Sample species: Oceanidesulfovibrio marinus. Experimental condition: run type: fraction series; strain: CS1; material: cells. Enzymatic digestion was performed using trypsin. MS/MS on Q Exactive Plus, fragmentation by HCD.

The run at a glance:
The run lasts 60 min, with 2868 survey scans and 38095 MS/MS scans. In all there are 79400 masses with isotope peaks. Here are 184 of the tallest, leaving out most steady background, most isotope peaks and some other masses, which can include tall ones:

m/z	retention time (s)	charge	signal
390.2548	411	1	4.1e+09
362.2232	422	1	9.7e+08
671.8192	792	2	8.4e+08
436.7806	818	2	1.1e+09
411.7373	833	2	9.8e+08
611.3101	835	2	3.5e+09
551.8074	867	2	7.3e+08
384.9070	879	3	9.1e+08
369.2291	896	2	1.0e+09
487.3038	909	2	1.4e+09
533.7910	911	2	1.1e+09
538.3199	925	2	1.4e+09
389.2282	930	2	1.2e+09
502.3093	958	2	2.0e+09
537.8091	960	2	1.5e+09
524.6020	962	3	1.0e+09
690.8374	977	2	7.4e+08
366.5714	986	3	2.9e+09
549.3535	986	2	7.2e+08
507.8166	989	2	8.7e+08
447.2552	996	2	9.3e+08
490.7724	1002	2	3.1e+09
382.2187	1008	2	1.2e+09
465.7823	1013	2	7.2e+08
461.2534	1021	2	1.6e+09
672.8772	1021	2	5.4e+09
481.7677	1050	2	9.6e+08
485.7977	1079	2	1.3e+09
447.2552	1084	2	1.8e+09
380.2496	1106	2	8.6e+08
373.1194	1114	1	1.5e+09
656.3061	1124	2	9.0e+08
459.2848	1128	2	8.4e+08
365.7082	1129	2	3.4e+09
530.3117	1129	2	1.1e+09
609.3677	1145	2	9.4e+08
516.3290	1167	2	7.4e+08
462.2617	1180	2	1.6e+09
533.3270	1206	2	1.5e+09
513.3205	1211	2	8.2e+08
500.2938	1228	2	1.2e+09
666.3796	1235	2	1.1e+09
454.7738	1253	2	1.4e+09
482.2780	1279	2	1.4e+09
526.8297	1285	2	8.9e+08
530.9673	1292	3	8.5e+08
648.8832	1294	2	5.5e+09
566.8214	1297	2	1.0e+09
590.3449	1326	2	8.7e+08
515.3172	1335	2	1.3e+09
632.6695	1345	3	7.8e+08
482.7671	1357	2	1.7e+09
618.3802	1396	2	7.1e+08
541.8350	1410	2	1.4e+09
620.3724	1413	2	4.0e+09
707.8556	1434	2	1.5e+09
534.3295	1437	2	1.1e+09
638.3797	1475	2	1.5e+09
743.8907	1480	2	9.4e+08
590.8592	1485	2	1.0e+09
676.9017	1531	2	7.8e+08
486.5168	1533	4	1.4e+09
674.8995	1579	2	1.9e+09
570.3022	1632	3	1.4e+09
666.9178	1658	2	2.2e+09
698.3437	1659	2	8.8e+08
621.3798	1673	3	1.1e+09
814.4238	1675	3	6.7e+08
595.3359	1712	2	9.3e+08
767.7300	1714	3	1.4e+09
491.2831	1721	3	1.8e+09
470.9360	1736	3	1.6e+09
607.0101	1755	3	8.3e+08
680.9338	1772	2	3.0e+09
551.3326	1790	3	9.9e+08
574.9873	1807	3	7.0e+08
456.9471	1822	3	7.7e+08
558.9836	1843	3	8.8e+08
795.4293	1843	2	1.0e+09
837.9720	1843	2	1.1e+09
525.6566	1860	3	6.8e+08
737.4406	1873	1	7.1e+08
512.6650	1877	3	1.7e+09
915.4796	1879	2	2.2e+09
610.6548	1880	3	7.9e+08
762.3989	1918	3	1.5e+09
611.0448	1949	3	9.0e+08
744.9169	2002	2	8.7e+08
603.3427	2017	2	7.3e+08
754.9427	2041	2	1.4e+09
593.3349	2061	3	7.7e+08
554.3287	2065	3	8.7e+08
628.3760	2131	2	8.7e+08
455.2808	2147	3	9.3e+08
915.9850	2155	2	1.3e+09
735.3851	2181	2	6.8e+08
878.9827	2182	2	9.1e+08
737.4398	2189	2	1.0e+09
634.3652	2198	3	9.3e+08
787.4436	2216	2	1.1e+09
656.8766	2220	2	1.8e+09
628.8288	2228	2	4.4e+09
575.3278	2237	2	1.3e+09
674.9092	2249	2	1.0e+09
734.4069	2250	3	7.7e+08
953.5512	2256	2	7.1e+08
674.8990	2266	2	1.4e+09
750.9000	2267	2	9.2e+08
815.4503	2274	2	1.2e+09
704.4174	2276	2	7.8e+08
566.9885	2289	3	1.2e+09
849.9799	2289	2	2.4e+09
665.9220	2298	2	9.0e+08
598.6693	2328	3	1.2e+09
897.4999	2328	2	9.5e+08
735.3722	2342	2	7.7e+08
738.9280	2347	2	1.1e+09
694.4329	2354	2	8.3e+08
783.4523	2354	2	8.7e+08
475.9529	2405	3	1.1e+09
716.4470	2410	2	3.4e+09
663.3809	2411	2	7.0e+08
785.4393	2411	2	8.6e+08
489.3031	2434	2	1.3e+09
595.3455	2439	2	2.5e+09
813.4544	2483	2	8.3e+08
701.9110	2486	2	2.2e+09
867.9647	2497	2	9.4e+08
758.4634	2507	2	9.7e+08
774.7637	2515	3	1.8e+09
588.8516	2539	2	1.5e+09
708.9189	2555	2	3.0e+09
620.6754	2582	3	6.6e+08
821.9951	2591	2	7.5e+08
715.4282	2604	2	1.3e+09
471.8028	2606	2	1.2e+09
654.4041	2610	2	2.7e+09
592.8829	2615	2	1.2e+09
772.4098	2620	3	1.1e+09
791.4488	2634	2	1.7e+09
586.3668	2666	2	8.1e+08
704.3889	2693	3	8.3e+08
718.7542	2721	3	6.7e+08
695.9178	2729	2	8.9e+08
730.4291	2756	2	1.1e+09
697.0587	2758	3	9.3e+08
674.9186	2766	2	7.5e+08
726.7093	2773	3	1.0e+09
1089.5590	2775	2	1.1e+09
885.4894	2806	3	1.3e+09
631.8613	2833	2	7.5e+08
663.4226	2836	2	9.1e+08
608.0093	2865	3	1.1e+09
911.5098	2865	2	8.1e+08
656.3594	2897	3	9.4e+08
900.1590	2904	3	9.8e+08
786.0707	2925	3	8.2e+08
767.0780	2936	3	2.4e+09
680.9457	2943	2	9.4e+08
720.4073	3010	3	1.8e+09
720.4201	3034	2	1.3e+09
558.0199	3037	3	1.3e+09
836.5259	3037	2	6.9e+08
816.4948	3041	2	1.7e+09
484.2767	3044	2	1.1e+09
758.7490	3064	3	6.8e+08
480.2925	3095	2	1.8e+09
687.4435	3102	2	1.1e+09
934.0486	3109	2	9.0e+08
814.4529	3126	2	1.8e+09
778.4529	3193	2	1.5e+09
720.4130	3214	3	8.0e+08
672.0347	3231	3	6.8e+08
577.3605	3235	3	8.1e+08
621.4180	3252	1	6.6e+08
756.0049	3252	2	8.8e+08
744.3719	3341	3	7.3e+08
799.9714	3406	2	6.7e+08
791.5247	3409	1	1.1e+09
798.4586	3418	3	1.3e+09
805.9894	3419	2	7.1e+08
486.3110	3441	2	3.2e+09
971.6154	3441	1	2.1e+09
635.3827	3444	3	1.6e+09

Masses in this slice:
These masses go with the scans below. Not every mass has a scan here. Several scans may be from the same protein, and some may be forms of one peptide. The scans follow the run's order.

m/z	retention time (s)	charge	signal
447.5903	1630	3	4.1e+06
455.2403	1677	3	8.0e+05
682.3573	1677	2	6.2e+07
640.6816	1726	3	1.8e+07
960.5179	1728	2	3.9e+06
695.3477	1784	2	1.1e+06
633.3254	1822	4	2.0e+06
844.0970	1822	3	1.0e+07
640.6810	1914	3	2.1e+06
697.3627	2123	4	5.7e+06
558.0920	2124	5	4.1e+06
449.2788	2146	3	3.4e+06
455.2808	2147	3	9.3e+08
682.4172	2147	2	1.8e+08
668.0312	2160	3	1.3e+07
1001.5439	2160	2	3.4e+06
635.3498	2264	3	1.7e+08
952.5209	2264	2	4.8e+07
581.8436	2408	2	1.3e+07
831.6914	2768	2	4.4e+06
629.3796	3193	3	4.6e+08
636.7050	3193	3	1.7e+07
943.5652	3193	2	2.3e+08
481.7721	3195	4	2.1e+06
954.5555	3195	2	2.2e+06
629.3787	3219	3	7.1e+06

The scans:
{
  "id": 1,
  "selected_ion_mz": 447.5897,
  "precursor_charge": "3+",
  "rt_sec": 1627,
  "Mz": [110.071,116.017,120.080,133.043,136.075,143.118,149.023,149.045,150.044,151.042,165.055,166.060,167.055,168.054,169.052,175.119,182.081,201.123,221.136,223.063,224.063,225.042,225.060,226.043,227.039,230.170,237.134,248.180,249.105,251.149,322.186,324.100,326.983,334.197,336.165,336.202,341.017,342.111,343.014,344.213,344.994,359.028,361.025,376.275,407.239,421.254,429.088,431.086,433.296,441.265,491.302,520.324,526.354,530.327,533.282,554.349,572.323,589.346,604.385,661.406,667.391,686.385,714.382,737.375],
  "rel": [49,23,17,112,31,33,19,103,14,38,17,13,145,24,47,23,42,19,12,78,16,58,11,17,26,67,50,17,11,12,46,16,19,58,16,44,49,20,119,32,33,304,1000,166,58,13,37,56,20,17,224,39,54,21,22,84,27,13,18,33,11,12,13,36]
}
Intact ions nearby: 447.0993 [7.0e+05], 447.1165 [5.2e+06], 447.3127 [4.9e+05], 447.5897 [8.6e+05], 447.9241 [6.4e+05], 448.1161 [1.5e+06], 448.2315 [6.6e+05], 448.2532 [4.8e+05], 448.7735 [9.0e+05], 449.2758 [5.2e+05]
Proposed peptide: VHVALC[+57.0215]GLDK[+229.1629], probability 99%
Identified fragments:
| m/z | ion |
|---|---|
| 376.275 | y1 +K[+229.1629] |
| 491.302 | y2 +D |
| 604.385 | y3 +L |
| 661.406 | y4 +G |
| 237.134 | b2 +VH |
| 336.202 | b3 +V |
| 407.239 | b4 +A |
| 520.324 | b5 +L |
| 737.375 | b7 +C[+57.0215]G |
| 110.071 | imm(H) |
| 133.043 | imm(C(cam)) |
| 230.170 | whole tag |

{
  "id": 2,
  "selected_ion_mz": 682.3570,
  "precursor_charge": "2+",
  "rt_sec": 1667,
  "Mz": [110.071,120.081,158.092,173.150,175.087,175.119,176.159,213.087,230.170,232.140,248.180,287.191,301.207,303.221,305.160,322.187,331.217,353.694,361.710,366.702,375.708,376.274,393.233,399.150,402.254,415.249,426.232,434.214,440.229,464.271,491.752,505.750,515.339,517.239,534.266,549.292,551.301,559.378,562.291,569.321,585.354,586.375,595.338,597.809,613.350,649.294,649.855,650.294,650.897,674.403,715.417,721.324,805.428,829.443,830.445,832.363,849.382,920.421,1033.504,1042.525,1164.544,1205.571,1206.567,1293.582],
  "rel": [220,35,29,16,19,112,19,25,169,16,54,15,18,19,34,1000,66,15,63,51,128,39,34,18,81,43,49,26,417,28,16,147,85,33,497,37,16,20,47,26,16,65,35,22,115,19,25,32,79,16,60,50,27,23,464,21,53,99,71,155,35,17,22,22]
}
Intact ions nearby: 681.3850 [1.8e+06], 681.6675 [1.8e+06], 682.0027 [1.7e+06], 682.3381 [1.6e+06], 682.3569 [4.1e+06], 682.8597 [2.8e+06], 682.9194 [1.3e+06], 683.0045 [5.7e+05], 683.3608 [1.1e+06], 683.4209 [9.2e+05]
Proposed peptide: [+229.1629]-TALAEDPDFR, probability 99%
Identified fragments:
| m/z | ion |
|---|---|
| 175.119 | y1 +R |
| 322.187 | y2 +F |
| 534.266 | y4 +PD |
| 649.294 | y5 +D |
| 1033.504 | y9 |
| 331.217 | b1 +[+229.1629]-T |
| 402.254 | b2 +A |
| 515.339 | b3 +L |
| 586.375 | b4 +A |
| 715.417 | b5 +E |
| 830.445 | b6 +D |
| 1042.525 | b8 +PD |
| 158.092 | y1-17 |
| 305.160 | y2-17 |
| 517.239 | y4-17 |
| 303.221 | a1 |
| 213.087 | internal-DP |
| 120.081 | imm(F) |
| 230.170 | whole tag |

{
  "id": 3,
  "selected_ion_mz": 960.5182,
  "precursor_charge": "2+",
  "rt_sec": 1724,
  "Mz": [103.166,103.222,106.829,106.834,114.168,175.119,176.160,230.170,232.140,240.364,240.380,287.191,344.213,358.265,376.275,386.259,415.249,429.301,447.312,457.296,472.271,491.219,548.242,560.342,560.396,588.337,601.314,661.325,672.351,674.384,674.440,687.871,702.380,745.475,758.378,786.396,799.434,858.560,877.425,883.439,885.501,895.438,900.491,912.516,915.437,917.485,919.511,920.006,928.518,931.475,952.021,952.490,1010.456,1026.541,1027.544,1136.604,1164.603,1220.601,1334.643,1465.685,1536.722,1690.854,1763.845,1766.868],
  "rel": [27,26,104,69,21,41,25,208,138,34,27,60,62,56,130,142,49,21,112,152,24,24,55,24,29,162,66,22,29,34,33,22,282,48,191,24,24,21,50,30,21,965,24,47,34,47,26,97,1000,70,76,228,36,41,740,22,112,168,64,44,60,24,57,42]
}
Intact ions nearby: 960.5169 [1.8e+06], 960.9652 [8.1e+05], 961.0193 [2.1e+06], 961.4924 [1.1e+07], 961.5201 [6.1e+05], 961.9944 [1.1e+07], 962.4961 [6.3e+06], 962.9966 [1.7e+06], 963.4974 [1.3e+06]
Proposed peptide: [+229.1629]-NAGEANEM[+15.9949]IANIAK[+229.1629], probability 90%
Identified fragments:
| m/z | ion |
|---|---|
| 376.275 | y1 +K[+229.1629] |
| 447.312 | y2 +A |
| 560.396 | y3 +I |
| 674.440 | y4 +N |
| 745.475 | y5 +A |
| 858.560 | y6 +I |
| 344.213 | b1 +[+229.1629]-N |
| 415.249 | b2 +A |
| 472.271 | b3 +G |
| 601.314 | b4 +E |
| 672.351 | b5 +A |
| 786.396 | b6 +N |
| 915.437 | b7 +E |
| 358.265 | y1-18 |
| 429.301 | y2-18 |
| 928.518 | p-64^2 |
| 230.170 | whole tag |

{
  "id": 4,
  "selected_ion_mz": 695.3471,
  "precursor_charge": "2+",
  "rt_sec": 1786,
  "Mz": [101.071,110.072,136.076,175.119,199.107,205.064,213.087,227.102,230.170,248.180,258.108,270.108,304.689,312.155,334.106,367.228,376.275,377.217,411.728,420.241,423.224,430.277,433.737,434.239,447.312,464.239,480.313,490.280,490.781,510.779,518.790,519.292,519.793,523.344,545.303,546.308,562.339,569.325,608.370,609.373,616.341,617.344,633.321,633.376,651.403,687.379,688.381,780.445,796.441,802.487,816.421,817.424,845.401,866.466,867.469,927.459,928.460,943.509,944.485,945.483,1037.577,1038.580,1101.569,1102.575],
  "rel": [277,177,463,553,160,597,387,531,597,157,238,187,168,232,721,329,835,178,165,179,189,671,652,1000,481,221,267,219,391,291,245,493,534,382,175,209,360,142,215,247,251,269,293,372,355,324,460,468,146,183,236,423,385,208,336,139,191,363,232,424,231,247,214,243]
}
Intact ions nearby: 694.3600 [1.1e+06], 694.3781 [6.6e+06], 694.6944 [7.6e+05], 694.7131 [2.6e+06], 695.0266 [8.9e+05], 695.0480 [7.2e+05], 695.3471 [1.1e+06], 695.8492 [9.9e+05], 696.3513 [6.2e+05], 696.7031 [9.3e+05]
Proposed peptide: M[+15.9949]GELYEQFK[+229.1629], probability 90%
Identified fragments:
| m/z | ion |
|---|---|
| 376.275 | y1 +K[+229.1629] |
| 523.344 | y2 +F |
| 651.403 | y3 +Q |
| 780.445 | y4 +E |
| 943.509 | y5 +Y |
| 205.064 | b2 +M[+15.9949]G |
| 334.106 | b3 +E |
| 1038.580 | y6-18 |
| 519.793 | y6-18^2 |
| 270.108 | b3-64 |
| 101.071 | imm(Q) |
| 136.076 | imm(Y) |
| 230.170 | whole tag |

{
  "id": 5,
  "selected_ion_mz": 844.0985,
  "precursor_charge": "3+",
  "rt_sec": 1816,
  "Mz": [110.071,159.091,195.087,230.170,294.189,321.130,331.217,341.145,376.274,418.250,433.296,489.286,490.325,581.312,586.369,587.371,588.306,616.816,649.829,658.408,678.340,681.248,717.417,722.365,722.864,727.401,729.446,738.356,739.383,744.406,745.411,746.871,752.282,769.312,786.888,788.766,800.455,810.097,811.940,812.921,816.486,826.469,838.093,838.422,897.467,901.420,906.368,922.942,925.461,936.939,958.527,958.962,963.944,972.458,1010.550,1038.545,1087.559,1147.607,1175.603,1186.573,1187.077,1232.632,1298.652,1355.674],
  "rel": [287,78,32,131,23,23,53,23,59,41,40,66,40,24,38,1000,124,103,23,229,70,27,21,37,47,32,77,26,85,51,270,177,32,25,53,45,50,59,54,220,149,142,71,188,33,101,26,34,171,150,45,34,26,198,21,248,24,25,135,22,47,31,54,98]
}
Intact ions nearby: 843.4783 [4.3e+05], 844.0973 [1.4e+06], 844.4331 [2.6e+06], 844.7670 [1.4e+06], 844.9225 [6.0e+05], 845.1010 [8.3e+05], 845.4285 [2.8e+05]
Proposed peptide: [+229.1629]-TSYGTWIHGPNEDNAAPGGK[+229.1629], probability 99%
Identified fragments:
| m/z | ion |
|---|---|
| 376.274 | y1 +K[+229.1629] |
| 433.296 | y2 +G |
| 587.371 | y4 +PG |
| 294.189 | y4^2 |
| 658.408 | y5 +A |
| 729.446 | y6 +A |
| 1087.559 | y9 +EDN |
| 1298.652 | y11 +PN |
| 649.829 | y11^2 |
| 1355.674 | y12 +G |
| 678.340 | y12^2 |
| 746.871 | y13^2 +H |
| 331.217 | b1 +[+229.1629]-T |
| 418.250 | b2 +S |
| 581.312 | b3 +Y |
| 739.383 | b5 +GT |
| 925.461 | b6 +W |
| 1038.545 | b7 +I |
| 1175.603 | b8 +H |
| 588.306 | b8^2 |
| 1232.632 | b9 +G |
| 616.816 | b9^2 |
| 722.365 | b11^2 +PN |
| 786.888 | b12^2 +E |
| 901.420 | b14^2 +DN |
| 936.939 | b15^2 +A |
| 972.458 | b16^2 +A |
| 826.469 | y7-17 |
| 738.356 | y13-17^2 |
| 963.944 | b16-17^2 |
| 897.467 | a6 |
| 1010.550 | a7 |
| 1147.607 | a8 |
| 838.093 | p-18^3 |
| 838.422 | p-17^3 |
| 195.087 | internal-HG |
| 341.145 | internal-PNE |
| 110.071 | imm(H) |
| 159.091 | imm(W) |
| 230.170 | whole tag |
| 722.864 | b11^2 13C |

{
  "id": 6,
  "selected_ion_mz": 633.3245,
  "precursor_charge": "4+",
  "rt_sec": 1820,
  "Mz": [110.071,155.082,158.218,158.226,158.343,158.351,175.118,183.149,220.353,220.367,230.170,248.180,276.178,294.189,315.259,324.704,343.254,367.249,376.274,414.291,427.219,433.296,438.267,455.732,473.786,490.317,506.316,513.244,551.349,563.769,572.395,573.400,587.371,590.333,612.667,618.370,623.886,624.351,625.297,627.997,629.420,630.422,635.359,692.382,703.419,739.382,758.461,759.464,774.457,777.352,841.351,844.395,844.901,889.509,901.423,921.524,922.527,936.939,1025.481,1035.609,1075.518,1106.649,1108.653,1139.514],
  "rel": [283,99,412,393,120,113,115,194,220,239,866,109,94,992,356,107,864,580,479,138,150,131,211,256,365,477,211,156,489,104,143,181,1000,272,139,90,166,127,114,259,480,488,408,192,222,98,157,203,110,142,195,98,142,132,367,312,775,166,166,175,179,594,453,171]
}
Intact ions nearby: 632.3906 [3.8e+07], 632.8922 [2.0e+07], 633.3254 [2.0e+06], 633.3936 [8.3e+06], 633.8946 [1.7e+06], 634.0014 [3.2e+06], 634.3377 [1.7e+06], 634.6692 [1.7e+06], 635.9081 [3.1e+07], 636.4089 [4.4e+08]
Same neutral mass as scan 5, in a different charge state and at about the same time. The peaks in common include scan 5's b5, b14^2, b15^2, y1, y2, y4 and y4^2.
Proposed peptide: [+229.1629]-TSYGTWIHGPNEDNAAPGGK[+229.1629], probability 90%
Identified fragments:
| m/z | ion |
|---|---|
| 376.274 | y1 +K[+229.1629] |
| 433.296 | y2 +G |
| 490.317 | y3 +G |
| 587.371 | y4 +P |
| 294.189 | y4^2 |
| 739.382 | b5 |
| 844.395 | b13^2 |
| 901.423 | b14^2 +N |
| 936.939 | b15^2 +A |
| 110.071 | imm(H) |
| 230.170 | whole tag |
| 844.901 | b13^2 13C |

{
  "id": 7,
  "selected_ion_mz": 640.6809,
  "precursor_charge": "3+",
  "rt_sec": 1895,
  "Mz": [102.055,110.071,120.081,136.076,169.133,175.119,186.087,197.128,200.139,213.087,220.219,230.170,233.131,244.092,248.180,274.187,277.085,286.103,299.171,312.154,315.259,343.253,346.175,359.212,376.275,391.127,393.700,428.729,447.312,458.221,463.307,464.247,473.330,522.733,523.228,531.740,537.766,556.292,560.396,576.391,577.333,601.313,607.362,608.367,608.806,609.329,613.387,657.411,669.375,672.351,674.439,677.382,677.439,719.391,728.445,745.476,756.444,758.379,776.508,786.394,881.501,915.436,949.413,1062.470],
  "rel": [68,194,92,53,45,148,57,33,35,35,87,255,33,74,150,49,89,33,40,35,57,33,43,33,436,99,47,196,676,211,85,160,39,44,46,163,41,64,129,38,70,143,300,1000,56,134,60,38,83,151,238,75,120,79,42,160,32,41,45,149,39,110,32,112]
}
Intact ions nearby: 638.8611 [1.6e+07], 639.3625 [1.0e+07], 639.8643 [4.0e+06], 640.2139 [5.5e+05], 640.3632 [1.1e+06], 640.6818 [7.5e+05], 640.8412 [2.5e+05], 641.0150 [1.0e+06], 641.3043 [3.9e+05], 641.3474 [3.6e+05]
The same neutral mass as scan 3, in a different charge state, but 3 min later. The peaks in common include scan 3's b5, b6, b7, y1, y2, y3, y4 and y5.
Proposed peptide: [+229.1629]-NAGEANEM[+15.9949]IANIAK[+229.1629], probability 99%
Identified fragments:
| m/z | ion |
|---|---|
| 376.275 | y1 +K[+229.1629] |
| 447.312 | y2 +A |
| 560.396 | y3 +I |
| 674.439 | y4 +N |
| 745.476 | y5 +A |
| 601.313 | b4 |
| 672.351 | b5 +A |
| 786.394 | b6 +N |
| 915.436 | b7 +E |
| 1062.470 | b8 +M[+15.9949] |
| 657.411 | y4-17 |
| 728.445 | y5-17 |
| 299.171 | internal-IAN |
| 391.127 | internal-NEM[+15.9949] |
| 102.055 | imm(E) |
| 230.170 | whole tag |

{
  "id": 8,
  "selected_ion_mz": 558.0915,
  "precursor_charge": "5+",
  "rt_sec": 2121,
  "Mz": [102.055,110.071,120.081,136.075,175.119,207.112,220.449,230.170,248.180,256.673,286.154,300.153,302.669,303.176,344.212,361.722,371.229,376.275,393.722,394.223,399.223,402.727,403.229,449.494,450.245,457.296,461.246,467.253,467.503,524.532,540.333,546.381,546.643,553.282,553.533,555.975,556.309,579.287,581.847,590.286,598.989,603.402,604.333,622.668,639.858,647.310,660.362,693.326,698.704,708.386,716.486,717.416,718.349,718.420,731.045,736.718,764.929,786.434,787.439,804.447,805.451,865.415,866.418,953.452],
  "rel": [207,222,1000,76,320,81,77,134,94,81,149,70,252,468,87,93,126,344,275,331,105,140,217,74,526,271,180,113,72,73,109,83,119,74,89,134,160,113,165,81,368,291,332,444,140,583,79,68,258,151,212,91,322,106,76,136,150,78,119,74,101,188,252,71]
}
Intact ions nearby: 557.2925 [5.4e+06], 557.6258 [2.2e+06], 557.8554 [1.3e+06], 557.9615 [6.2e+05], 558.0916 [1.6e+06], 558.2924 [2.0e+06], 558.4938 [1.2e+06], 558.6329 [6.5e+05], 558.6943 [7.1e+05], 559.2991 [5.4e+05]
Proposed peptide: [+229.1629]-NIGEYK[+229.1629]DHIHEALDNEFQR, probability 99%
Identified fragments:
| m/z | ion |
|---|---|
| 175.119 | y1 +R |
| 303.176 | y2 +Q |
| 450.245 | y3 +F |
| 579.287 | y4 +E |
| 693.326 | y5 +N |
| 344.212 | b1 +[+229.1629]-N |
| 457.296 | b2 +I |
| 639.858 | b7^2 |
| 708.386 | b8^2 +H |
| 764.929 | b9^2 +I |
| 555.975 | b10^3 +H |
| 598.989 | b11^3 +E |
| 622.668 | b12^3 +A |
| 660.362 | b13^3 +L |
| 698.704 | b14^3 +D |
| 736.718 | b15^3 +N |
| 286.154 | y2-17 |
| 300.153 | internal-IGE |
| 102.055 | imm(E) |
| 110.071 | imm(H) |
| 120.081 | imm(F) |
| 136.075 | imm(Y) |
| 230.170 | whole tag |
| 556.309 | b10^3 13C |

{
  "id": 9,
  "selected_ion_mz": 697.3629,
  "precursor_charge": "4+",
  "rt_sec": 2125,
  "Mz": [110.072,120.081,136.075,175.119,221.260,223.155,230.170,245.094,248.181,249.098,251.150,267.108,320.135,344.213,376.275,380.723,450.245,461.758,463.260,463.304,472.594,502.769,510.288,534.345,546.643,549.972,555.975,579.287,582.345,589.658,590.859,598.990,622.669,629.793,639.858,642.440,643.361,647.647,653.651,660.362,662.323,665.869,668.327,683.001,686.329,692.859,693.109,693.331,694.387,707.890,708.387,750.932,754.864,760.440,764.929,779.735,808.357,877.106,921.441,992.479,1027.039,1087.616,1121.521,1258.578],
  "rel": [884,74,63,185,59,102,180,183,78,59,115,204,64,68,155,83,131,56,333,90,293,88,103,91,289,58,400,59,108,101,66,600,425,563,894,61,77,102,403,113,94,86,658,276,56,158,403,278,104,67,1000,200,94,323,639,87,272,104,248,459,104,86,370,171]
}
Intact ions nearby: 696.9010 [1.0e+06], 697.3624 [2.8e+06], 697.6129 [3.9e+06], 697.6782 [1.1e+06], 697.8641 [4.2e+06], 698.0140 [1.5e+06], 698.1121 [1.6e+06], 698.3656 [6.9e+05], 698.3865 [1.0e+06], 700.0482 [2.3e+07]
The same neutral mass as scan 8, in a different charge state and at about the same time. Shared peaks include that scan's b10^3, b11^3, b12^3, b13^3, y1, y3, y4 and y5.
Proposed peptide: [+229.1629]-NIGEYK[+229.1629]DHIHEALDNEFQR, probability 99%
Identified fragments:
| m/z | ion |
|---|---|
| 175.119 | y1 +R |
| 450.245 | y3 +FQ |
| 579.287 | y4 +E |
| 693.331 | y5 +N |
| 808.357 | y6 +D |
| 921.441 | y7 +L |
| 992.479 | y8 +A |
| 1121.521 | y9 +E |
| 1258.578 | y10 +H |
| 629.793 | y10^2 |
| 686.329 | y11^2 +I |
| 754.864 | y12^2 +H |
| 344.213 | b1 +[+229.1629]-N |
| 643.361 | b4 +IGE |
| 582.345 | b6^2 +YK[+229.1629] |
| 639.858 | b7^2 +D |
| 708.387 | b8^2 +H |
| 472.594 | b8^3 |
| 764.929 | b9^2 +I |
| 510.288 | b9^3 |
| 555.975 | b10^3 +H |
| 598.990 | b11^3 +E |
| 622.669 | b12^3 +A |
| 660.362 | b13^3 +L |
| 779.735 | b16^3 +DNE |
| 692.859 | p-18^4 |
| 693.109 | p-17^4 |
| 223.155 | internal-HI-28 |
| 249.098 | internal-HE-18 |
| 251.150 | internal-HI |
| 267.108 | internal-HE |
| 110.072 | imm(H) |
| 120.081 | imm(F) |
| 136.075 | imm(Y) |
| 230.170 | whole tag |

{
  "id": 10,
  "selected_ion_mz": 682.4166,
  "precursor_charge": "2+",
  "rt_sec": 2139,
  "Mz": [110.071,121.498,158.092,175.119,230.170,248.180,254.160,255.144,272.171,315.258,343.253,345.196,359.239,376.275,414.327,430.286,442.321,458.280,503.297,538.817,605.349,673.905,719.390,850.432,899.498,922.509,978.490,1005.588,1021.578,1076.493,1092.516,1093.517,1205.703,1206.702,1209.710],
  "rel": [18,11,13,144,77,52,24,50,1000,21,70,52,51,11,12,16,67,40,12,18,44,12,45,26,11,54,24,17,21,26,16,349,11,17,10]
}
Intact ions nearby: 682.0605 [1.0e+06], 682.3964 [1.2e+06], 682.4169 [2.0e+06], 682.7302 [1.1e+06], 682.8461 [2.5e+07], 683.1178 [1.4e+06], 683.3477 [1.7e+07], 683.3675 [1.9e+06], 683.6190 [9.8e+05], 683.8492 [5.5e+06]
Proposed peptide: [+229.1629]-LVPTLHDALR, probability 99%
Identified fragments:
| m/z | ion |
|---|---|
| 175.119 | y1 +R |
| 359.239 | y3 +AL |
| 922.509 | y8 |
| 1021.578 | y9 +V |
| 343.253 | b1 +[+229.1629]-L |
| 442.321 | b2 +V |
| 1005.588 | b7 |
| 503.297 | b7^2 |
| 538.817 | b8^2 +A |
| 158.092 | y1-17 |
| 315.258 | a1 |
| 414.327 | a2 |
| 673.905 | p-17^2 |
| 110.071 | imm(H) |
| 230.170 | whole tag |
Probably co-isolated: [+229.1629]-DLFNMQDPR [z=2] - y2 272.171, b2 458.280, b3 605.349, b4 719.390, b5 850.432, b6 978.490, b7 1093.517

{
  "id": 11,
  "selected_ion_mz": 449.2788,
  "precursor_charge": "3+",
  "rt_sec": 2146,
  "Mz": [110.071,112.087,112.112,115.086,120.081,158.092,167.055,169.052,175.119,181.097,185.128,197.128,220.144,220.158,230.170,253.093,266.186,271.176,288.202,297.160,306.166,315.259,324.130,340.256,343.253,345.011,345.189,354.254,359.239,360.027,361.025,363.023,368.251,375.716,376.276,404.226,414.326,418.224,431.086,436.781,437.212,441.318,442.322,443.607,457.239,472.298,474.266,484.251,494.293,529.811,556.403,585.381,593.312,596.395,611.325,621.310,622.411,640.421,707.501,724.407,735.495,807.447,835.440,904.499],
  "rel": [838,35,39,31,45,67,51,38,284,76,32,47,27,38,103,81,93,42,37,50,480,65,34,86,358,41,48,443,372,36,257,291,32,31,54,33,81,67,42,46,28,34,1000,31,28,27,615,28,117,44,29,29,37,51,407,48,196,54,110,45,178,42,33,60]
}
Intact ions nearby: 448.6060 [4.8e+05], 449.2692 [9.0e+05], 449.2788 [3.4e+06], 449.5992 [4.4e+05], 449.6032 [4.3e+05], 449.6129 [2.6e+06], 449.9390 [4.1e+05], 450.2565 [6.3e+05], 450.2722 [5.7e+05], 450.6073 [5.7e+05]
Relative to scan 10, the neutral mass is about 18.00 Da lighter. Shared peaks include scan 10's b1, b2, y1 and y3. Shifted by that mass, divided by the ion's charge: that scan's b7^2 to 494.293, b8^2 to 529.811, y8 to 904.499.
Proposed peptide: [+229.1629]-LVPT[-18.0106]LHDALR, probability 90%
Identified fragments:
| m/z | ion |
|---|---|
| 175.119 | y1 +R |
| 288.202 | y2 +L |
| 359.239 | y3 +A |
| 474.266 | y4 +D |
| 611.325 | y5 +H |
| 306.166 | y5^2 |
| 724.407 | y6 +L |
| 807.447 | y7 +T[-18.0106] |
| 404.226 | y7^2 |
| 904.499 | y8 +P |
| 343.253 | b1 +[+229.1629]-L |
| 442.322 | b2 +V |
| 622.411 | b4 +PT[-18.0106] |
| 735.495 | b5 +L |
| 436.781 | b6^2 +H |
| 494.293 | b7^2 +D |
| 529.811 | b8^2 +A |
| 158.092 | y1-17 |
| 271.176 | y2-17 |
| 457.239 | y4-17 |
| 593.312 | y5-18 |
| 297.160 | y5-18^2 |
| 315.259 | a1 |
| 414.326 | a2 |
| 707.501 | a5 |
| 181.097 | internal-PT[-18.0106] |
| 185.128 | internal-AL |
| 197.128 | internal-VP |
| 253.093 | internal-HD |
| 324.130 | internal-HDA |
| 437.212 | internal-LHDA |
| 110.071 | imm(H) |
| 112.087 | imm(R-17) |
| 230.170 | whole tag |

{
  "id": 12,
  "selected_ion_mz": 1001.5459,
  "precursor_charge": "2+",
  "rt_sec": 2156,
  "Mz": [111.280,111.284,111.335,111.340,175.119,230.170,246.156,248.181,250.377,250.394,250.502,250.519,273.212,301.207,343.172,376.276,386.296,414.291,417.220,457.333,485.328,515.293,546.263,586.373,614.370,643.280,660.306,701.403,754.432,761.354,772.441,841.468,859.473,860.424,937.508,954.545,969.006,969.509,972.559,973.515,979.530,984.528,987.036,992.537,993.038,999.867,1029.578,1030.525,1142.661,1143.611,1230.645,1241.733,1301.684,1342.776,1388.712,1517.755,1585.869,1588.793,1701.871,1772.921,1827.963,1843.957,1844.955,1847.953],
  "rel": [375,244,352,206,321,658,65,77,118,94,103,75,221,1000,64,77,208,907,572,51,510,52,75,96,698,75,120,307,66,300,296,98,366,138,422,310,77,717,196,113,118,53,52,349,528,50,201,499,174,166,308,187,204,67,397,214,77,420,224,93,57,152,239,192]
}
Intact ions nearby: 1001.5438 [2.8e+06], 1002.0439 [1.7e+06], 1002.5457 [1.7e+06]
Proposed peptide: [+229.1629]-AIAESASIGLVTNEGNAR, probability 99%
Identified fragments:
| m/z | ion |
|---|---|
| 175.119 | y1 +R |
| 246.156 | y2 +A |
| 417.220 | y4 +GN |
| 546.263 | y5 +E |
| 660.306 | y6 +N |
| 761.354 | y7 +T |
| 860.424 | y8 +V |
| 973.515 | y9 +L |
| 1030.525 | y10 +G |
| 1143.611 | y11 +I |
| 1230.645 | y12 +S |
| 1301.684 | y13 +A |
| 1388.712 | y14 +S |
| 1517.755 | y15 +E |
| 1588.793 | y16 +A |
| 1701.871 | y17 +I |
| 301.207 | b1 +[+229.1629]-A |
| 414.291 | b2 +I |
| 485.328 | b3 +A |
| 614.370 | b4 +E |
| 701.403 | b5 +S |
| 772.441 | b6 +A |
| 859.473 | b7 +S |
| 972.559 | b8 +I |
| 1029.578 | b9 +G |
| 1142.661 | b10 +L |
| 1241.733 | b11 +V |
| 1342.776 | b12 +T |
| 1585.869 | b14 +NE |
| 1827.963 | b17 +GNA |
| 343.172 | y3-17 |
| 643.280 | y6-17 |
| 754.432 | b6-18 |
| 841.468 | b7-18 |
| 954.545 | b8-18 |
| 273.212 | a1 |
| 386.296 | a2 |
| 457.333 | a3 |
| 586.373 | a4 |
| 992.537 | p-18^2 |
| 993.038 | p-17^2 |
| 230.170 | whole tag |

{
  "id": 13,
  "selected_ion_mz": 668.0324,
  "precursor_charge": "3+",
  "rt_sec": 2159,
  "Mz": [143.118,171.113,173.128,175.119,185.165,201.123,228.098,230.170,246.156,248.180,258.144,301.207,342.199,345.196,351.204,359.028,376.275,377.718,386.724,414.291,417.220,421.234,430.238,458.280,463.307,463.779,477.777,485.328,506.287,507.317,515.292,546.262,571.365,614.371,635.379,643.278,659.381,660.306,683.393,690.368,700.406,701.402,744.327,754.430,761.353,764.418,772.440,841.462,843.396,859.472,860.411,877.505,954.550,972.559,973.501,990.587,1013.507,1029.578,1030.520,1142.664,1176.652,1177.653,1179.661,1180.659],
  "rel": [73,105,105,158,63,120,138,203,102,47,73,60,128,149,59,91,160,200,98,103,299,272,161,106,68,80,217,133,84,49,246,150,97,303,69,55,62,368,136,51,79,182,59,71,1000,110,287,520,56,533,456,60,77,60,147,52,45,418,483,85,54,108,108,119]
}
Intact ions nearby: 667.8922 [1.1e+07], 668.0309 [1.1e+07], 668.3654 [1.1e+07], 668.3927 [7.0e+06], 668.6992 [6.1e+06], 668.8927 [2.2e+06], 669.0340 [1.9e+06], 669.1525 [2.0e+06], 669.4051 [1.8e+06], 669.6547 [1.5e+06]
Same neutral mass as scan 12, in a different charge state and at about the same time. Shared peaks include that scan's y1, y2, y4, y5, y6, y7, y9 and y10.
Proposed peptide: [+229.1629]-AIAESASIGLVTNEGNAR, probability 99%
Identified fragments:
| m/z | ion |
|---|---|
| 175.119 | y1 +R |
| 246.156 | y2 +A |
| 417.220 | y4 +GN |
| 546.262 | y5 +E |
| 660.306 | y6 +N |
| 761.353 | y7 +T |
| 973.501 | y9 +LV |
| 1030.520 | y10 +G |
| 301.207 | b1 +[+229.1629]-A |
| 414.291 | b2 +I |
| 485.328 | b3 +A |
| 614.371 | b4 +E |
| 701.402 | b5 +S |
| 772.440 | b6 +A |
| 859.472 | b7 +S |
| 972.559 | b8 +I |
| 1029.578 | b9 +G |
| 1142.664 | b10 +L |
| 643.278 | y6-17 |
| 744.327 | y7-17 |
| 843.396 | y8-17 |
| 1013.507 | y10-17 |
| 683.393 | b5-18 |
| 754.430 | b6-18 |
| 841.462 | b7-18 |
| 954.550 | b8-18 |
| 143.118 | internal-IG-28 |
| 171.113 | internal-IG |
| 173.128 | internal-SI-28 |
| 201.123 | internal-SI |
| 258.144 | internal-SIG |
| 230.170 | whole tag |

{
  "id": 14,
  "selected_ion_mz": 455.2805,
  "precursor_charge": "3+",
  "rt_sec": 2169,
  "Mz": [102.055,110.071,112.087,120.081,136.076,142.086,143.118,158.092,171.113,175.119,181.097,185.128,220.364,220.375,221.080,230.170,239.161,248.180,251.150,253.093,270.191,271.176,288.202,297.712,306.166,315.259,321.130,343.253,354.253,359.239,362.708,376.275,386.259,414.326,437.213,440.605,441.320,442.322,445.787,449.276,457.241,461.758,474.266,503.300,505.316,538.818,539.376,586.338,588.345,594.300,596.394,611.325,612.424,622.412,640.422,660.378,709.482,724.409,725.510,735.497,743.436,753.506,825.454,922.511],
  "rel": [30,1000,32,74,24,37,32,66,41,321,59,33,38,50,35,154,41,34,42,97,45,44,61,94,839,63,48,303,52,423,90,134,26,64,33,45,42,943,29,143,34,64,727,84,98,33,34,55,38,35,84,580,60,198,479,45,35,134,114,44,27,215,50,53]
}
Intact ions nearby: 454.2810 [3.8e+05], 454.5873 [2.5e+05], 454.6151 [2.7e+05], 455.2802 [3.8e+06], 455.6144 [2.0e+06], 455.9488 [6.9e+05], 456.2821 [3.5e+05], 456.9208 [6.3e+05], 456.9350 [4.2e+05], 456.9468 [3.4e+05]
Same neutral mass as scan 10, at another charge. Recurring here: scan 10's b1, b2, b7^2, b8^2, y1, y3 and y8.
Proposed peptide: [+229.1629]-LVPTLHDALR, probability 99%
Identified fragments:
| m/z | ion |
|---|---|
| 175.119 | y1 +R |
| 288.202 | y2 +L |
| 359.239 | y3 +A |
| 474.266 | y4 +D |
| 611.325 | y5 +H |
| 306.166 | y5^2 |
| 724.409 | y6 +L |
| 362.708 | y6^2 |
| 825.454 | y7 +T |
| 922.511 | y8 +P |
| 461.758 | y8^2 |
| 343.253 | b1 +[+229.1629]-L |
| 442.322 | b2 +V |
| 539.376 | b3 +P |
| 640.422 | b4 +T |
| 753.506 | b5 +L |
| 445.787 | b6^2 +H |
| 503.300 | b7^2 +D |
| 538.818 | b8^2 +A |
| 158.092 | y1-17 |
| 270.191 | y2-18 |
| 271.176 | y2-17 |
| 457.241 | y4-17 |
| 594.300 | y5-17 |
| 622.412 | b4-18 |
| 735.497 | b5-18 |
| 315.259 | a1 |
| 414.326 | a2 |
| 612.424 | a4 |
| 725.510 | a5 |
| 449.276 | p-18^3 |
| 185.128 | internal-AL |
| 251.150 | internal-LH |
| 253.093 | internal-HD |
| 437.213 | internal-LHDA |
| 110.071 | imm(H) |
| 112.087 | imm(R-17) |
| 230.170 | whole tag |

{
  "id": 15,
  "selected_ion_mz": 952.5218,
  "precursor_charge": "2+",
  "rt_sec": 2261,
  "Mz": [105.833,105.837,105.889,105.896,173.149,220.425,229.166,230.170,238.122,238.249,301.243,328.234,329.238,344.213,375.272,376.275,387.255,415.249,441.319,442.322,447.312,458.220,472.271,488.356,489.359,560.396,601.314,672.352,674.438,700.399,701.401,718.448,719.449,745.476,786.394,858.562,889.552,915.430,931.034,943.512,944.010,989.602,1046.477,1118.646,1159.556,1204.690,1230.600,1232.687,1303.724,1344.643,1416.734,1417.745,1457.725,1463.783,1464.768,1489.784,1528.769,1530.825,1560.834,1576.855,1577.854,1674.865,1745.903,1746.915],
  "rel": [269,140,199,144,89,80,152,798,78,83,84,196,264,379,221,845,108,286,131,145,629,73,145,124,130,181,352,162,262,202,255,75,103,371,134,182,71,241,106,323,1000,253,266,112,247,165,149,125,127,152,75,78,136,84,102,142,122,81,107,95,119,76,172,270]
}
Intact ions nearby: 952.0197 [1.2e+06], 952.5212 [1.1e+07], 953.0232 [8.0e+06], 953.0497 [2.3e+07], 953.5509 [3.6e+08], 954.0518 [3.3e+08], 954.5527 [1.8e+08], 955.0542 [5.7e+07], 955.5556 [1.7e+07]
Relative to scan 7, the neutral mass is about 15.99 Da lighter. Shared peaks include that scan's b5, b6, b7, y1, y2, y3, y4 and y5. Moved by the same mass: that scan's b8 to 1046.477.
Proposed peptide: [+229.1629]-NAGEANEMIANIAK[+229.1629], probability 99%
Identified fragments:
| m/z | ion |
|---|---|
| 376.275 | y1 +K[+229.1629] |
| 447.312 | y2 +A |
| 560.396 | y3 +I |
| 674.438 | y4 +N |
| 745.476 | y5 +A |
| 858.562 | y6 +I |
| 989.602 | y7 +M |
| 1118.646 | y8 +E |
| 1232.687 | y9 +N |
| 1303.724 | y10 +A |
| 1489.784 | y12 +GE |
| 1560.834 | y13 +A |
| 344.213 | b1 +[+229.1629]-N |
| 415.249 | b2 +A |
| 472.271 | b3 +G |
| 601.314 | b4 +E |
| 672.352 | b5 +A |
| 786.394 | b6 +N |
| 915.430 | b7 +E |
| 1046.477 | b8 +M |
| 1159.556 | b9 +I |
| 1230.600 | b10 +A |
| 1344.643 | b11 +N |
| 1457.725 | b12 +I |
| 1528.769 | b13 +A |
| 387.255 | a2 |
| 943.512 | p-18^2 |
| 944.010 | p-17^2 |
| 230.170 | whole tag |

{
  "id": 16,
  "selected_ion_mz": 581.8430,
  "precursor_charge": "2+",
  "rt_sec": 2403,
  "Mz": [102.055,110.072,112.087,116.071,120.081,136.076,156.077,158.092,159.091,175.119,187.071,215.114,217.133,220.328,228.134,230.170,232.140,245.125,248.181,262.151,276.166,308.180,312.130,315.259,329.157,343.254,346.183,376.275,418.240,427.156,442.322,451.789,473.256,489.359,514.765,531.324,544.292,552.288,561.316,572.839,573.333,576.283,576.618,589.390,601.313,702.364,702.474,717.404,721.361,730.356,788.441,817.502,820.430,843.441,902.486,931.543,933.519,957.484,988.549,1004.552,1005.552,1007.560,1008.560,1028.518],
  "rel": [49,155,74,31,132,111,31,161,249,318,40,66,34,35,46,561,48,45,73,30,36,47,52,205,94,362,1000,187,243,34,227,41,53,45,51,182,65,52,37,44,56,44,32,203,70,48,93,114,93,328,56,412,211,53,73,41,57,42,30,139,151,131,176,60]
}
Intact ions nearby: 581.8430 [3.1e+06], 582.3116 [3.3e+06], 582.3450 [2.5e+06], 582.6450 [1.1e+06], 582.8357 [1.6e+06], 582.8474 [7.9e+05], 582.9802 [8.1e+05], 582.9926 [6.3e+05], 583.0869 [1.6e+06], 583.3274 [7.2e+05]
Proposed peptide: [+229.1629]-IVFLDNGR, probability 99%
Identified fragments:
| m/z | ion |
|---|---|
| 175.119 | y1 +R |
| 232.140 | y2 +G |
| 346.183 | y3 +N |
| 721.361 | y6 +FLD |
| 820.430 | y7 +V |
| 343.254 | b1 +[+229.1629]-I |
| 442.322 | b2 +V |
| 589.390 | b3 +F |
| 702.474 | b4 +L |
| 817.502 | b5 +D |
| 931.543 | b6 +N |
| 158.092 | y1-17 |
| 215.114 | y2-17 |
| 329.157 | y3-17 |
| 315.259 | a1 |
| 572.839 | p-18^2 |
| 573.333 | p-17^2 |
| 112.087 | imm(R-17) |
| 120.081 | imm(F) |
| 230.170 | whole tag |

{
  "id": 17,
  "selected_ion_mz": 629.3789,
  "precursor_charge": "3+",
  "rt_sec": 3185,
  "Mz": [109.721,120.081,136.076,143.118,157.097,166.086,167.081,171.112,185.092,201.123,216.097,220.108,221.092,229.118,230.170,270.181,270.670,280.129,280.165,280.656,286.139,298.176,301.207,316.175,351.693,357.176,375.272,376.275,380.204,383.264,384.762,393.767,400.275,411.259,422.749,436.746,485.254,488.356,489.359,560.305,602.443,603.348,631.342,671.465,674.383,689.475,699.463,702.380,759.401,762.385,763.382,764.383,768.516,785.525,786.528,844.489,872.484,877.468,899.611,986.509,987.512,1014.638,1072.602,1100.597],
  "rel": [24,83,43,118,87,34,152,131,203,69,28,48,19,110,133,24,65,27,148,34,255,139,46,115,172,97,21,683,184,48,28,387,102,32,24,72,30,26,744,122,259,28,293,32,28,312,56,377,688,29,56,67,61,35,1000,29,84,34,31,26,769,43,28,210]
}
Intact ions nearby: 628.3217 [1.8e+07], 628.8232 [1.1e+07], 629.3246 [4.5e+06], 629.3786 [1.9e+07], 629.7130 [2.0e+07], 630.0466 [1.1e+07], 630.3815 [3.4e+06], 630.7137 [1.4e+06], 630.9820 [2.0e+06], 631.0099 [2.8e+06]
Proposed peptide: [+229.1629]-AVC[+57.0215]AAGIDLPSLIK[+229.1629], probability 99%
Identified fragments:
| m/z | ion |
|---|---|
| 376.275 | y1 +K[+229.1629] |
| 489.359 | y2 +I |
| 602.443 | y3 +L |
| 689.475 | y4 +S |
| 786.528 | y5 +P |
| 393.767 | y5^2 |
| 899.611 | y6 +L |
| 1014.638 | y7 +D |
| 301.207 | b1 +[+229.1629]-A |
| 400.275 | b2 +V |
| 560.305 | b3 +C[+57.0215] |
| 631.342 | b4 +A |
| 702.380 | b5 +A |
| 759.401 | b6 +G |
| 872.484 | b7 +I |
| 987.512 | b8 +D |
| 1100.597 | b9 +L |
| 671.465 | y4-18 |
| 768.516 | y5-18 |
| 384.762 | y5-18^2 |
| 603.348 | a4 |
| 674.383 | a5 |
| 844.489 | a7 |
| 1072.602 | a9 |
| 143.118 | internal-GI-28 |
| 157.097 | internal-PS-28 |
| 167.081 | internal-PS-18 |
| 171.112 | internal-GI |
| 185.092 | internal-PS |
| 201.123 | internal-SL |
| 229.118 | internal-ID |
| 280.165 | internal-LPS-18 |
| 286.139 | internal-GID |
| 298.176 | internal-LPS |
| 357.176 | internal-AGID |
| 411.259 | internal-LPSL |
| 230.170 | whole tag |

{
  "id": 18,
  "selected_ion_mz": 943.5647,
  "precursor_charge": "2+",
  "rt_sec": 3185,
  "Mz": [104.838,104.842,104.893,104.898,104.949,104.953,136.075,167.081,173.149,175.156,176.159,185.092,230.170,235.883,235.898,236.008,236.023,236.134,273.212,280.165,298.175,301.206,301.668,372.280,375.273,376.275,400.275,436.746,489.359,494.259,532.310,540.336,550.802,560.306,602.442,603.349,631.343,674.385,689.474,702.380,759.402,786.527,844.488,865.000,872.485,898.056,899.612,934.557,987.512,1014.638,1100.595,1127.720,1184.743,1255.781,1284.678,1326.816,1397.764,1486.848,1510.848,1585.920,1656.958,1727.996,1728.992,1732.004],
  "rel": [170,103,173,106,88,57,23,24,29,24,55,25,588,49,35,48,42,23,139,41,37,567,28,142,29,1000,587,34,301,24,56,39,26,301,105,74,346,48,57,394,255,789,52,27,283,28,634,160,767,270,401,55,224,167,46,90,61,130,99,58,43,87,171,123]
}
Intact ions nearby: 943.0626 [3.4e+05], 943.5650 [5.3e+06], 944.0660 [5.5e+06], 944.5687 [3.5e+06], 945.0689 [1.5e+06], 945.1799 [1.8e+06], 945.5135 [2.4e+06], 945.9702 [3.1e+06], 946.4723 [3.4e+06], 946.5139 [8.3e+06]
The same neutral mass as scan 17, at another charge and at about the same time. Shared peaks include scan 17's b9, y1, y2, y3, y4, y5, y6 and y7.
Proposed peptide: [+229.1629]-AVC[+57.0215]AAGIDLPSLIK[+229.1629], probability 99%
Identified fragments:
| m/z | ion |
|---|---|
| 376.275 | y1 +K[+229.1629] |
| 489.359 | y2 +I |
| 602.442 | y3 +L |
| 689.474 | y4 +S |
| 786.527 | y5 +P |
| 899.612 | y6 +L |
| 1014.638 | y7 +D |
| 1127.720 | y8 +I |
| 1184.743 | y9 +G |
| 1255.781 | y10 +A |
| 1326.816 | y11 +A |
| 1486.848 | y12 +C[+57.0215] |
| 1585.920 | y13 +V |
| 301.206 | b1 +[+229.1629]-A |
| 400.275 | b2 +V |
| 560.306 | b3 +C[+57.0215] |
| 631.343 | b4 +A |
| 702.380 | b5 +A |
| 759.402 | b6 +G |
| 872.485 | b7 +I |
| 987.512 | b8 +D |
| 1100.595 | b9 +L |
| 1284.678 | b11 +PS |
| 1397.764 | b12 +L |
| 1510.848 | b13 +I |
| 273.212 | a1 |
| 372.280 | a2 |
| 532.310 | a3 |
| 603.349 | a4 |
| 674.385 | a5 |
| 844.488 | a7 |
| 934.557 | p-18^2 |
| 167.081 | internal-PS-18 |
| 185.092 | internal-PS |
| 280.165 | internal-LPS-18 |
| 298.175 | internal-LPS |
| 230.170 | whole tag |

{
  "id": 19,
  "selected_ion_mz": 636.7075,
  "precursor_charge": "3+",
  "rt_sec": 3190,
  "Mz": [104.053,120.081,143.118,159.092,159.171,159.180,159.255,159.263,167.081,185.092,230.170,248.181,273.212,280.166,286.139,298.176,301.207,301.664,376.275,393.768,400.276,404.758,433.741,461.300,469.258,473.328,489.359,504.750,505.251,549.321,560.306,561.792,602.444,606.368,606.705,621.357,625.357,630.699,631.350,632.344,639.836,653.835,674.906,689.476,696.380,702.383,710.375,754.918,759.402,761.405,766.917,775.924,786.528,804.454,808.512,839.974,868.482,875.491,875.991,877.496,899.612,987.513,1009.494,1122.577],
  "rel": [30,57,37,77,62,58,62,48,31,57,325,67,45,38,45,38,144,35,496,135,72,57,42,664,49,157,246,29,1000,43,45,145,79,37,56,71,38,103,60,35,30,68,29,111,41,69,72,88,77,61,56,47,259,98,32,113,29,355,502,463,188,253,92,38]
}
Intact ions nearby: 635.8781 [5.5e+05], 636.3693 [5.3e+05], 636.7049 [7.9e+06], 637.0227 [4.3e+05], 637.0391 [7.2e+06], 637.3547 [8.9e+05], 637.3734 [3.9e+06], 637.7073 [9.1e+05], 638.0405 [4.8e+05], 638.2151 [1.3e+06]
Compared with scan 17, the neutral mass is about 21.99 Da heavier. The peaks in common include that scan's b6, y1, y2, y3, y4, y5, y5^2 and y6. Shifted by that mass: scan 17's b8 to 1009.494, b9 to 1122.577.
Proposed peptide: [+229.1629]-AVC[+57.0215]AAGIDLPSLIK[+229.1629] plus a sodium ion in place of a proton (+21.982 Da), site not determined, probability 90%
Identified fragments:
| m/z | ion |
|---|---|
| 376.275 | y1 +K[+229.1629] |
| 489.359 | y2 +I |
| 602.444 | y3 +L |
| 689.476 | y4 +S |
| 786.528 | y5 +P |
| 393.768 | y5^2 |
| 899.612 | y6 +L |
| 674.906 | y11^2 |
| 754.918 | y12^2 +C[+57.0215] |
| 804.454 | y13^2 +V |
| 301.207 | b1 +[+229.1629]-A |
| 400.276 | b2 +V |
| 560.306 | b3 +C[+57.0215] |
| 702.383 | b5 +AA |
| 759.402 | b6 +G |
| 1009.494 | b8 +ID[+21.9819] |
| 1122.577 | b9 +L |
| 273.212 | a1 |
| 630.699 | p-18^3 |
| 280.166 | internal-LPS-18 |
| 298.176 | internal-LPS |
| 230.170 | whole tag |

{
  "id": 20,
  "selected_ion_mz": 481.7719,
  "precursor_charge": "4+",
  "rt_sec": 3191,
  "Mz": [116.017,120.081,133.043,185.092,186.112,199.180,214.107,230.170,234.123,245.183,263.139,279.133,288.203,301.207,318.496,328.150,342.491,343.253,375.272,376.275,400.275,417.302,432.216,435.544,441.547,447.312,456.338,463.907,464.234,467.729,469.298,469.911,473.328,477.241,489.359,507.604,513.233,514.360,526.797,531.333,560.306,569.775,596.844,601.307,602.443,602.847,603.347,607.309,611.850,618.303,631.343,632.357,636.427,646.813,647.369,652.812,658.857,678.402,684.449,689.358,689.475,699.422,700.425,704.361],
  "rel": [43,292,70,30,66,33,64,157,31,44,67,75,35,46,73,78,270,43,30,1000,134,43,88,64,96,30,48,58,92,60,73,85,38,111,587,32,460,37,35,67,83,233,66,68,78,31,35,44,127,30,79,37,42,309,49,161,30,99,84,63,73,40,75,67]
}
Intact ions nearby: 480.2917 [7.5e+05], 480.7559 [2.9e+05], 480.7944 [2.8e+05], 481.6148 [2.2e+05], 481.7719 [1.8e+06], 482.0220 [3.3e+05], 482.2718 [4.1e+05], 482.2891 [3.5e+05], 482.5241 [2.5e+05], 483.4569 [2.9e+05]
Against scan 17, this peptide measures about 37.94 Da heavier. The peaks in common include scan 17's b1, b2, b3, b4, y1, y2, y3 and y4.
Proposed peptide: [+229.1629]-AVC[+57.0215]AAGIDLPSLIK[+229.1629] and a calcium ion in place of two protons (+37.947 Da), position not fixed by the fragments, probability 90%
Identified fragments:
| m/z | ion |
|---|---|
| 376.275 | y1 +K[+229.1629] |
| 489.359 | y2 +I |
| 245.183 | y2^2 |
| 602.443 | y3 +L |
| 689.475 | y4 +S |
| 526.797 | y7^2 +D[+37.9469]LP |
| 611.850 | y9^2 +GI |
| 647.369 | y10^2 +A |
| 301.207 | b1 +[+229.1629]-A |
| 400.275 | b2 +V |
| 560.306 | b3 +C[+57.0215] |
| 631.343 | b4 +A |
| 602.847 | y9-18^2 |
| 603.347 | a4 |
| 133.043 | imm(C(cam)) |
| 230.170 | whole tag |

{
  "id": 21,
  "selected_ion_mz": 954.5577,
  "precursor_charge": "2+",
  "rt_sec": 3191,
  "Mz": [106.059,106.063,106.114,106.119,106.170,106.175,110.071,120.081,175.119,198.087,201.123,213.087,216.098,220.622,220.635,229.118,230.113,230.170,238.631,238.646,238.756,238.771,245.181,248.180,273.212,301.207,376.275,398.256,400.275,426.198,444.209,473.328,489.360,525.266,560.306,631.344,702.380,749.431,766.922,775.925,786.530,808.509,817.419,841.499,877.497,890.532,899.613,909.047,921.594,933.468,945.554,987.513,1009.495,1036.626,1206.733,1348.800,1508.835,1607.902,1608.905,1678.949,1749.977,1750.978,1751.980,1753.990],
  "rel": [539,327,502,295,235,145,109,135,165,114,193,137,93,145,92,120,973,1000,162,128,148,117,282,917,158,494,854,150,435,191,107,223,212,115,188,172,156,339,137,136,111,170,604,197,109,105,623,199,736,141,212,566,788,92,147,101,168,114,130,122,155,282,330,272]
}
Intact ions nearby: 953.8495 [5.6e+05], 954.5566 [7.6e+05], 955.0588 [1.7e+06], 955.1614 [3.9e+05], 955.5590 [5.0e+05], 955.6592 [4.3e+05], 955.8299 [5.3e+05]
Same neutral mass as scan 19, in a different charge state and at about the same time. Shared peaks include scan 19's b2, b3, b5, b8, y1, y2, y5 and y6.
Proposed peptide: [+229.1629]-AVC[+57.0215]AAGIDLPSLIK[+229.1629], carrying a sodium ion in place of a proton (+21.982 Da) at an undetermined site, probability 90%
Identified fragments:
| m/z | ion |
|---|---|
| 376.275 | y1 +K[+229.1629] |
| 489.360 | y2 +I |
| 786.530 | y5 +PSL |
| 899.613 | y6 +L |
| 1036.626 | y7 +D[+21.9819] |
| 1206.733 | y9 +GI |
| 1348.800 | y11 +AA |
| 1508.835 | y12 +C[+57.0215] |
| 1607.902 | y13 +V |
| 301.207 | b1 +[+229.1629]-A |
| 400.275 | b2 +V |
| 560.306 | b3 +C[+57.0215] |
| 631.344 | b4 +A |
| 702.380 | b5 +A |
| 1009.495 | b8 +GID[+21.9819] |
| 273.212 | a1 |
| 945.554 | p-18^2 |
| 230.170 | whole tag |
| 1608.905 | y13 13C |

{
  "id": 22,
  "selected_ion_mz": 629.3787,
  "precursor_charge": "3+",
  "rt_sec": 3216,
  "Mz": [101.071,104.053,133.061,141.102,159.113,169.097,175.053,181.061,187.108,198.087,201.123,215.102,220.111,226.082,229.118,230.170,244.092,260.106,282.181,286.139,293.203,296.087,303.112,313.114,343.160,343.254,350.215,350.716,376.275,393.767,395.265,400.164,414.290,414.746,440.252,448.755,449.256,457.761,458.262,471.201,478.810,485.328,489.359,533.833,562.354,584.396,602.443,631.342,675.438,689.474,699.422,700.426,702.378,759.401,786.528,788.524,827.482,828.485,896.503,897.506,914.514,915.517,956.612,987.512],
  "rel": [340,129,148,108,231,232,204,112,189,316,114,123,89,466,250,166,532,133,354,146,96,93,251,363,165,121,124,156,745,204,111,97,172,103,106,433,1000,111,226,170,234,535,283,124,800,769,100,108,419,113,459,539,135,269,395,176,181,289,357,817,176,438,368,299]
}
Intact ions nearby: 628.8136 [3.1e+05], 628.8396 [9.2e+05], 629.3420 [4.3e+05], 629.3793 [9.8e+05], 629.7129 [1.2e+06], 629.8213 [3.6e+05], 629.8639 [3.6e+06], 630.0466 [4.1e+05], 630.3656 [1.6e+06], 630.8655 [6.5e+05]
Same neutral mass as scan 18, in a different charge state. Recurring here: scan 18's b5, b6, b8, y1, y2, y3, y4 and y5.
Proposed peptide: [+229.1629]-AVC[+57.0215]AAGIDLPSLIK[+229.1629], probability 99%
Identified fragments:
| m/z | ion |
|---|---|
| 376.275 | y1 +K[+229.1629] |
| 489.359 | y2 +I |
| 602.443 | y3 +L |
| 689.474 | y4 +S |
| 786.528 | y5 +P |
| 393.767 | y5^2 |
| 631.342 | b4 |
| 702.378 | b5 +A |
| 759.401 | b6 +G |
| 987.512 | b8 +ID |
| 230.170 | whole tag |

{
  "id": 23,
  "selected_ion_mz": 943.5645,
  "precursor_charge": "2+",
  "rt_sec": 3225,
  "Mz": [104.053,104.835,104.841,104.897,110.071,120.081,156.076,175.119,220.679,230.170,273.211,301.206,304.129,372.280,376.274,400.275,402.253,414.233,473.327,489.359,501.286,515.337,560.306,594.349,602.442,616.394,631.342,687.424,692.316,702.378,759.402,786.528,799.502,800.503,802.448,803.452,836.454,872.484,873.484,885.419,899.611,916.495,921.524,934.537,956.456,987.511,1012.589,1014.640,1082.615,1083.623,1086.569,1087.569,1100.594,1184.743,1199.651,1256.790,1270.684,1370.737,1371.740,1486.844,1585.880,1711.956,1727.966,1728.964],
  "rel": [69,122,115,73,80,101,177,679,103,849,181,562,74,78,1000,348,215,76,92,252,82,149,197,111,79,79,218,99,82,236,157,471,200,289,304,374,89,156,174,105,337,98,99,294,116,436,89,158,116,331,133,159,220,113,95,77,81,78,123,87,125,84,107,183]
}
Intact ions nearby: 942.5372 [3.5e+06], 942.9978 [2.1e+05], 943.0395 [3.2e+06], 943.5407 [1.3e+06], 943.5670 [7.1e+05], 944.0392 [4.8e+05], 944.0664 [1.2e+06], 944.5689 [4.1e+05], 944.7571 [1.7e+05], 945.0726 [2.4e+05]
The same neutral mass as scan 22, at another charge and at about the same time. Recurring here: that scan's b4, b5, b6, b8, y1, y2, y3 and y5.
Proposed peptide: [+229.1629]-AVC[+57.0215]AAGIDLPSLIK[+229.1629], probability 99%
Identified fragments:
| m/z | ion |
|---|---|
| 376.274 | y1 +K[+229.1629] |
| 489.359 | y2 +I |
| 602.442 | y3 +L |
| 786.528 | y5 +PS |
| 899.611 | y6 +L |
| 1014.640 | y7 +D |
| 1184.743 | y9 +GI |
| 1486.844 | y12 +C[+57.0215]AA |
| 301.206 | b1 +[+229.1629]-A |
| 400.275 | b2 +V |
| 560.306 | b3 +C[+57.0215] |
| 631.342 | b4 +A |
| 702.378 | b5 +A |
| 759.402 | b6 +G |
| 872.484 | b7 +I |
| 987.511 | b8 +D |
| 1100.594 | b9 +L |
| 273.211 | a1 |
| 372.280 | a2 |
| 230.170 | whole tag |
Probably co-isolated: [+229.1629]-ATLTADAPDIGLLLDR [z=2] - y1 175.119, b2 402.253, b3 515.337, b5 687.424, y7 799.502, b6 802.448, b7 873.484, y10 1082.615

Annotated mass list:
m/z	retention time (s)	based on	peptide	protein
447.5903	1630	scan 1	VHVALC[+57.0215]GLDK[+229.1629]	4Fe-4S dicluster domain-containing protein (A0ABX6NFS2)
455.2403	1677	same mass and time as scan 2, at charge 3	[+229.1629]-TALAEDPDFR	4Fe-4S dicluster domain-containing protein (A0ABX6NFS2)
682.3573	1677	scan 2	[+229.1629]-TALAEDPDFR	4Fe-4S dicluster domain-containing protein (A0ABX6NFS2)
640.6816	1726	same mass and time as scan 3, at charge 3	[+229.1629]-NAGEANEM[+15.9949]IANIAK[+229.1629]	4Fe-4S dicluster domain-containing protein (A0ABX6NFS2)
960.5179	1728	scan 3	[+229.1629]-NAGEANEM[+15.9949]IANIAK[+229.1629]	4Fe-4S dicluster domain-containing protein (A0ABX6NFS2)
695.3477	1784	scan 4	M[+15.9949]GELYEQFK[+229.1629]	4Fe-4S dicluster domain-containing protein (A0ABX6NFS2)
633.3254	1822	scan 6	[+229.1629]-TSYGTWIHGPNEDNAAPGGK[+229.1629]	4Fe-4S dicluster domain-containing protein (A0ABX6NFS2)
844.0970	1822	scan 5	[+229.1629]-TSYGTWIHGPNEDNAAPGGK[+229.1629]	4Fe-4S dicluster domain-containing protein (A0ABX6NFS2)
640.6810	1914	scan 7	[+229.1629]-NAGEANEM[+15.9949]IANIAK[+229.1629]	4Fe-4S dicluster domain-containing protein (A0ABX6NFS2)
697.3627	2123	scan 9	[+229.1629]-NIGEYK[+229.1629]DHIHEALDNEFQR	4Fe-4S dicluster domain-containing protein (A0ABX6NFS2)
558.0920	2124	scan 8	[+229.1629]-NIGEYK[+229.1629]DHIHEALDNEFQR	4Fe-4S dicluster domain-containing protein (A0ABX6NFS2)
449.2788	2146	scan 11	[+229.1629]-LVPT[-18.0106]LHDALR	4Fe-4S dicluster domain-containing protein (A0ABX6NFS2)
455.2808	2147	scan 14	[+229.1629]-LVPTLHDALR	4Fe-4S dicluster domain-containing protein (A0ABX6NFS2)
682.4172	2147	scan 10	[+229.1629]-LVPTLHDALR	4Fe-4S dicluster domain-containing protein (A0ABX6NFS2)
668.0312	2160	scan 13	[+229.1629]-AIAESASIGLVTNEGNAR	4Fe-4S dicluster domain-containing protein (A0ABX6NFS2)
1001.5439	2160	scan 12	[+229.1629]-AIAESASIGLVTNEGNAR	4Fe-4S dicluster domain-containing protein (A0ABX6NFS2)
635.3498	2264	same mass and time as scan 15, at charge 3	[+229.1629]-NAGEANEMIANIAK[+229.1629]	4Fe-4S dicluster domain-containing protein (A0ABX6NFS2)
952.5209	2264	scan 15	[+229.1629]-NAGEANEMIANIAK[+229.1629]	4Fe-4S dicluster domain-containing protein (A0ABX6NFS2)
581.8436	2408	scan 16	[+229.1629]-IVFLDNGR	4Fe-4S dicluster domain-containing protein (A0ABX6NFS2)
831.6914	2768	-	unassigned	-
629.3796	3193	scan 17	[+229.1629]-AVC[+57.0215]AAGIDLPSLIK[+229.1629]	4Fe-4S dicluster domain-containing protein (A0ABX6NFS2)
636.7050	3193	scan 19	[+229.1629]-AVC[+57.0215]AAGIDLPSLIK[+229.1629] and a sodium ion in place of a proton (+21.982 Da), position not fixed by the fragments	4Fe-4S dicluster domain-containing protein (A0ABX6NFS2)
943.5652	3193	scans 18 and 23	[+229.1629]-AVC[+57.0215]AAGIDLPSLIK[+229.1629]	4Fe-4S dicluster domain-containing protein (A0ABX6NFS2)
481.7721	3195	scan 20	[+229.1629]-AVC[+57.0215]AAGIDLPSLIK[+229.1629] and a calcium ion in place of two protons (+37.947 Da), position not fixed by the fragments	4Fe-4S dicluster domain-containing protein (A0ABX6NFS2)
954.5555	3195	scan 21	[+229.1629]-AVC[+57.0215]AAGIDLPSLIK[+229.1629] + a sodium ion in place of a proton (+21.982 Da) (site open)	4Fe-4S dicluster domain-containing protein (A0ABX6NFS2)
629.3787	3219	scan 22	[+229.1629]-AVC[+57.0215]AAGIDLPSLIK[+229.1629]	4Fe-4S dicluster domain-containing protein (A0ABX6NFS2)

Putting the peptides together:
- Scans 1, 2, 3, 4, 5, 6, 7, 8, 9, 10, 11, 12, 13, 14, 15, 16, 17, 18, 19, 20, 21, 22 and 23: 10 peptides of 4Fe-4S dicluster domain-containing protein (E8L03_10985, A0ABX6NFS2). These scans cover residues 6-24, 65-73, 88-101, 208-225, 233-252, 267-286, 291-308 and 371-384 of its 722 residues.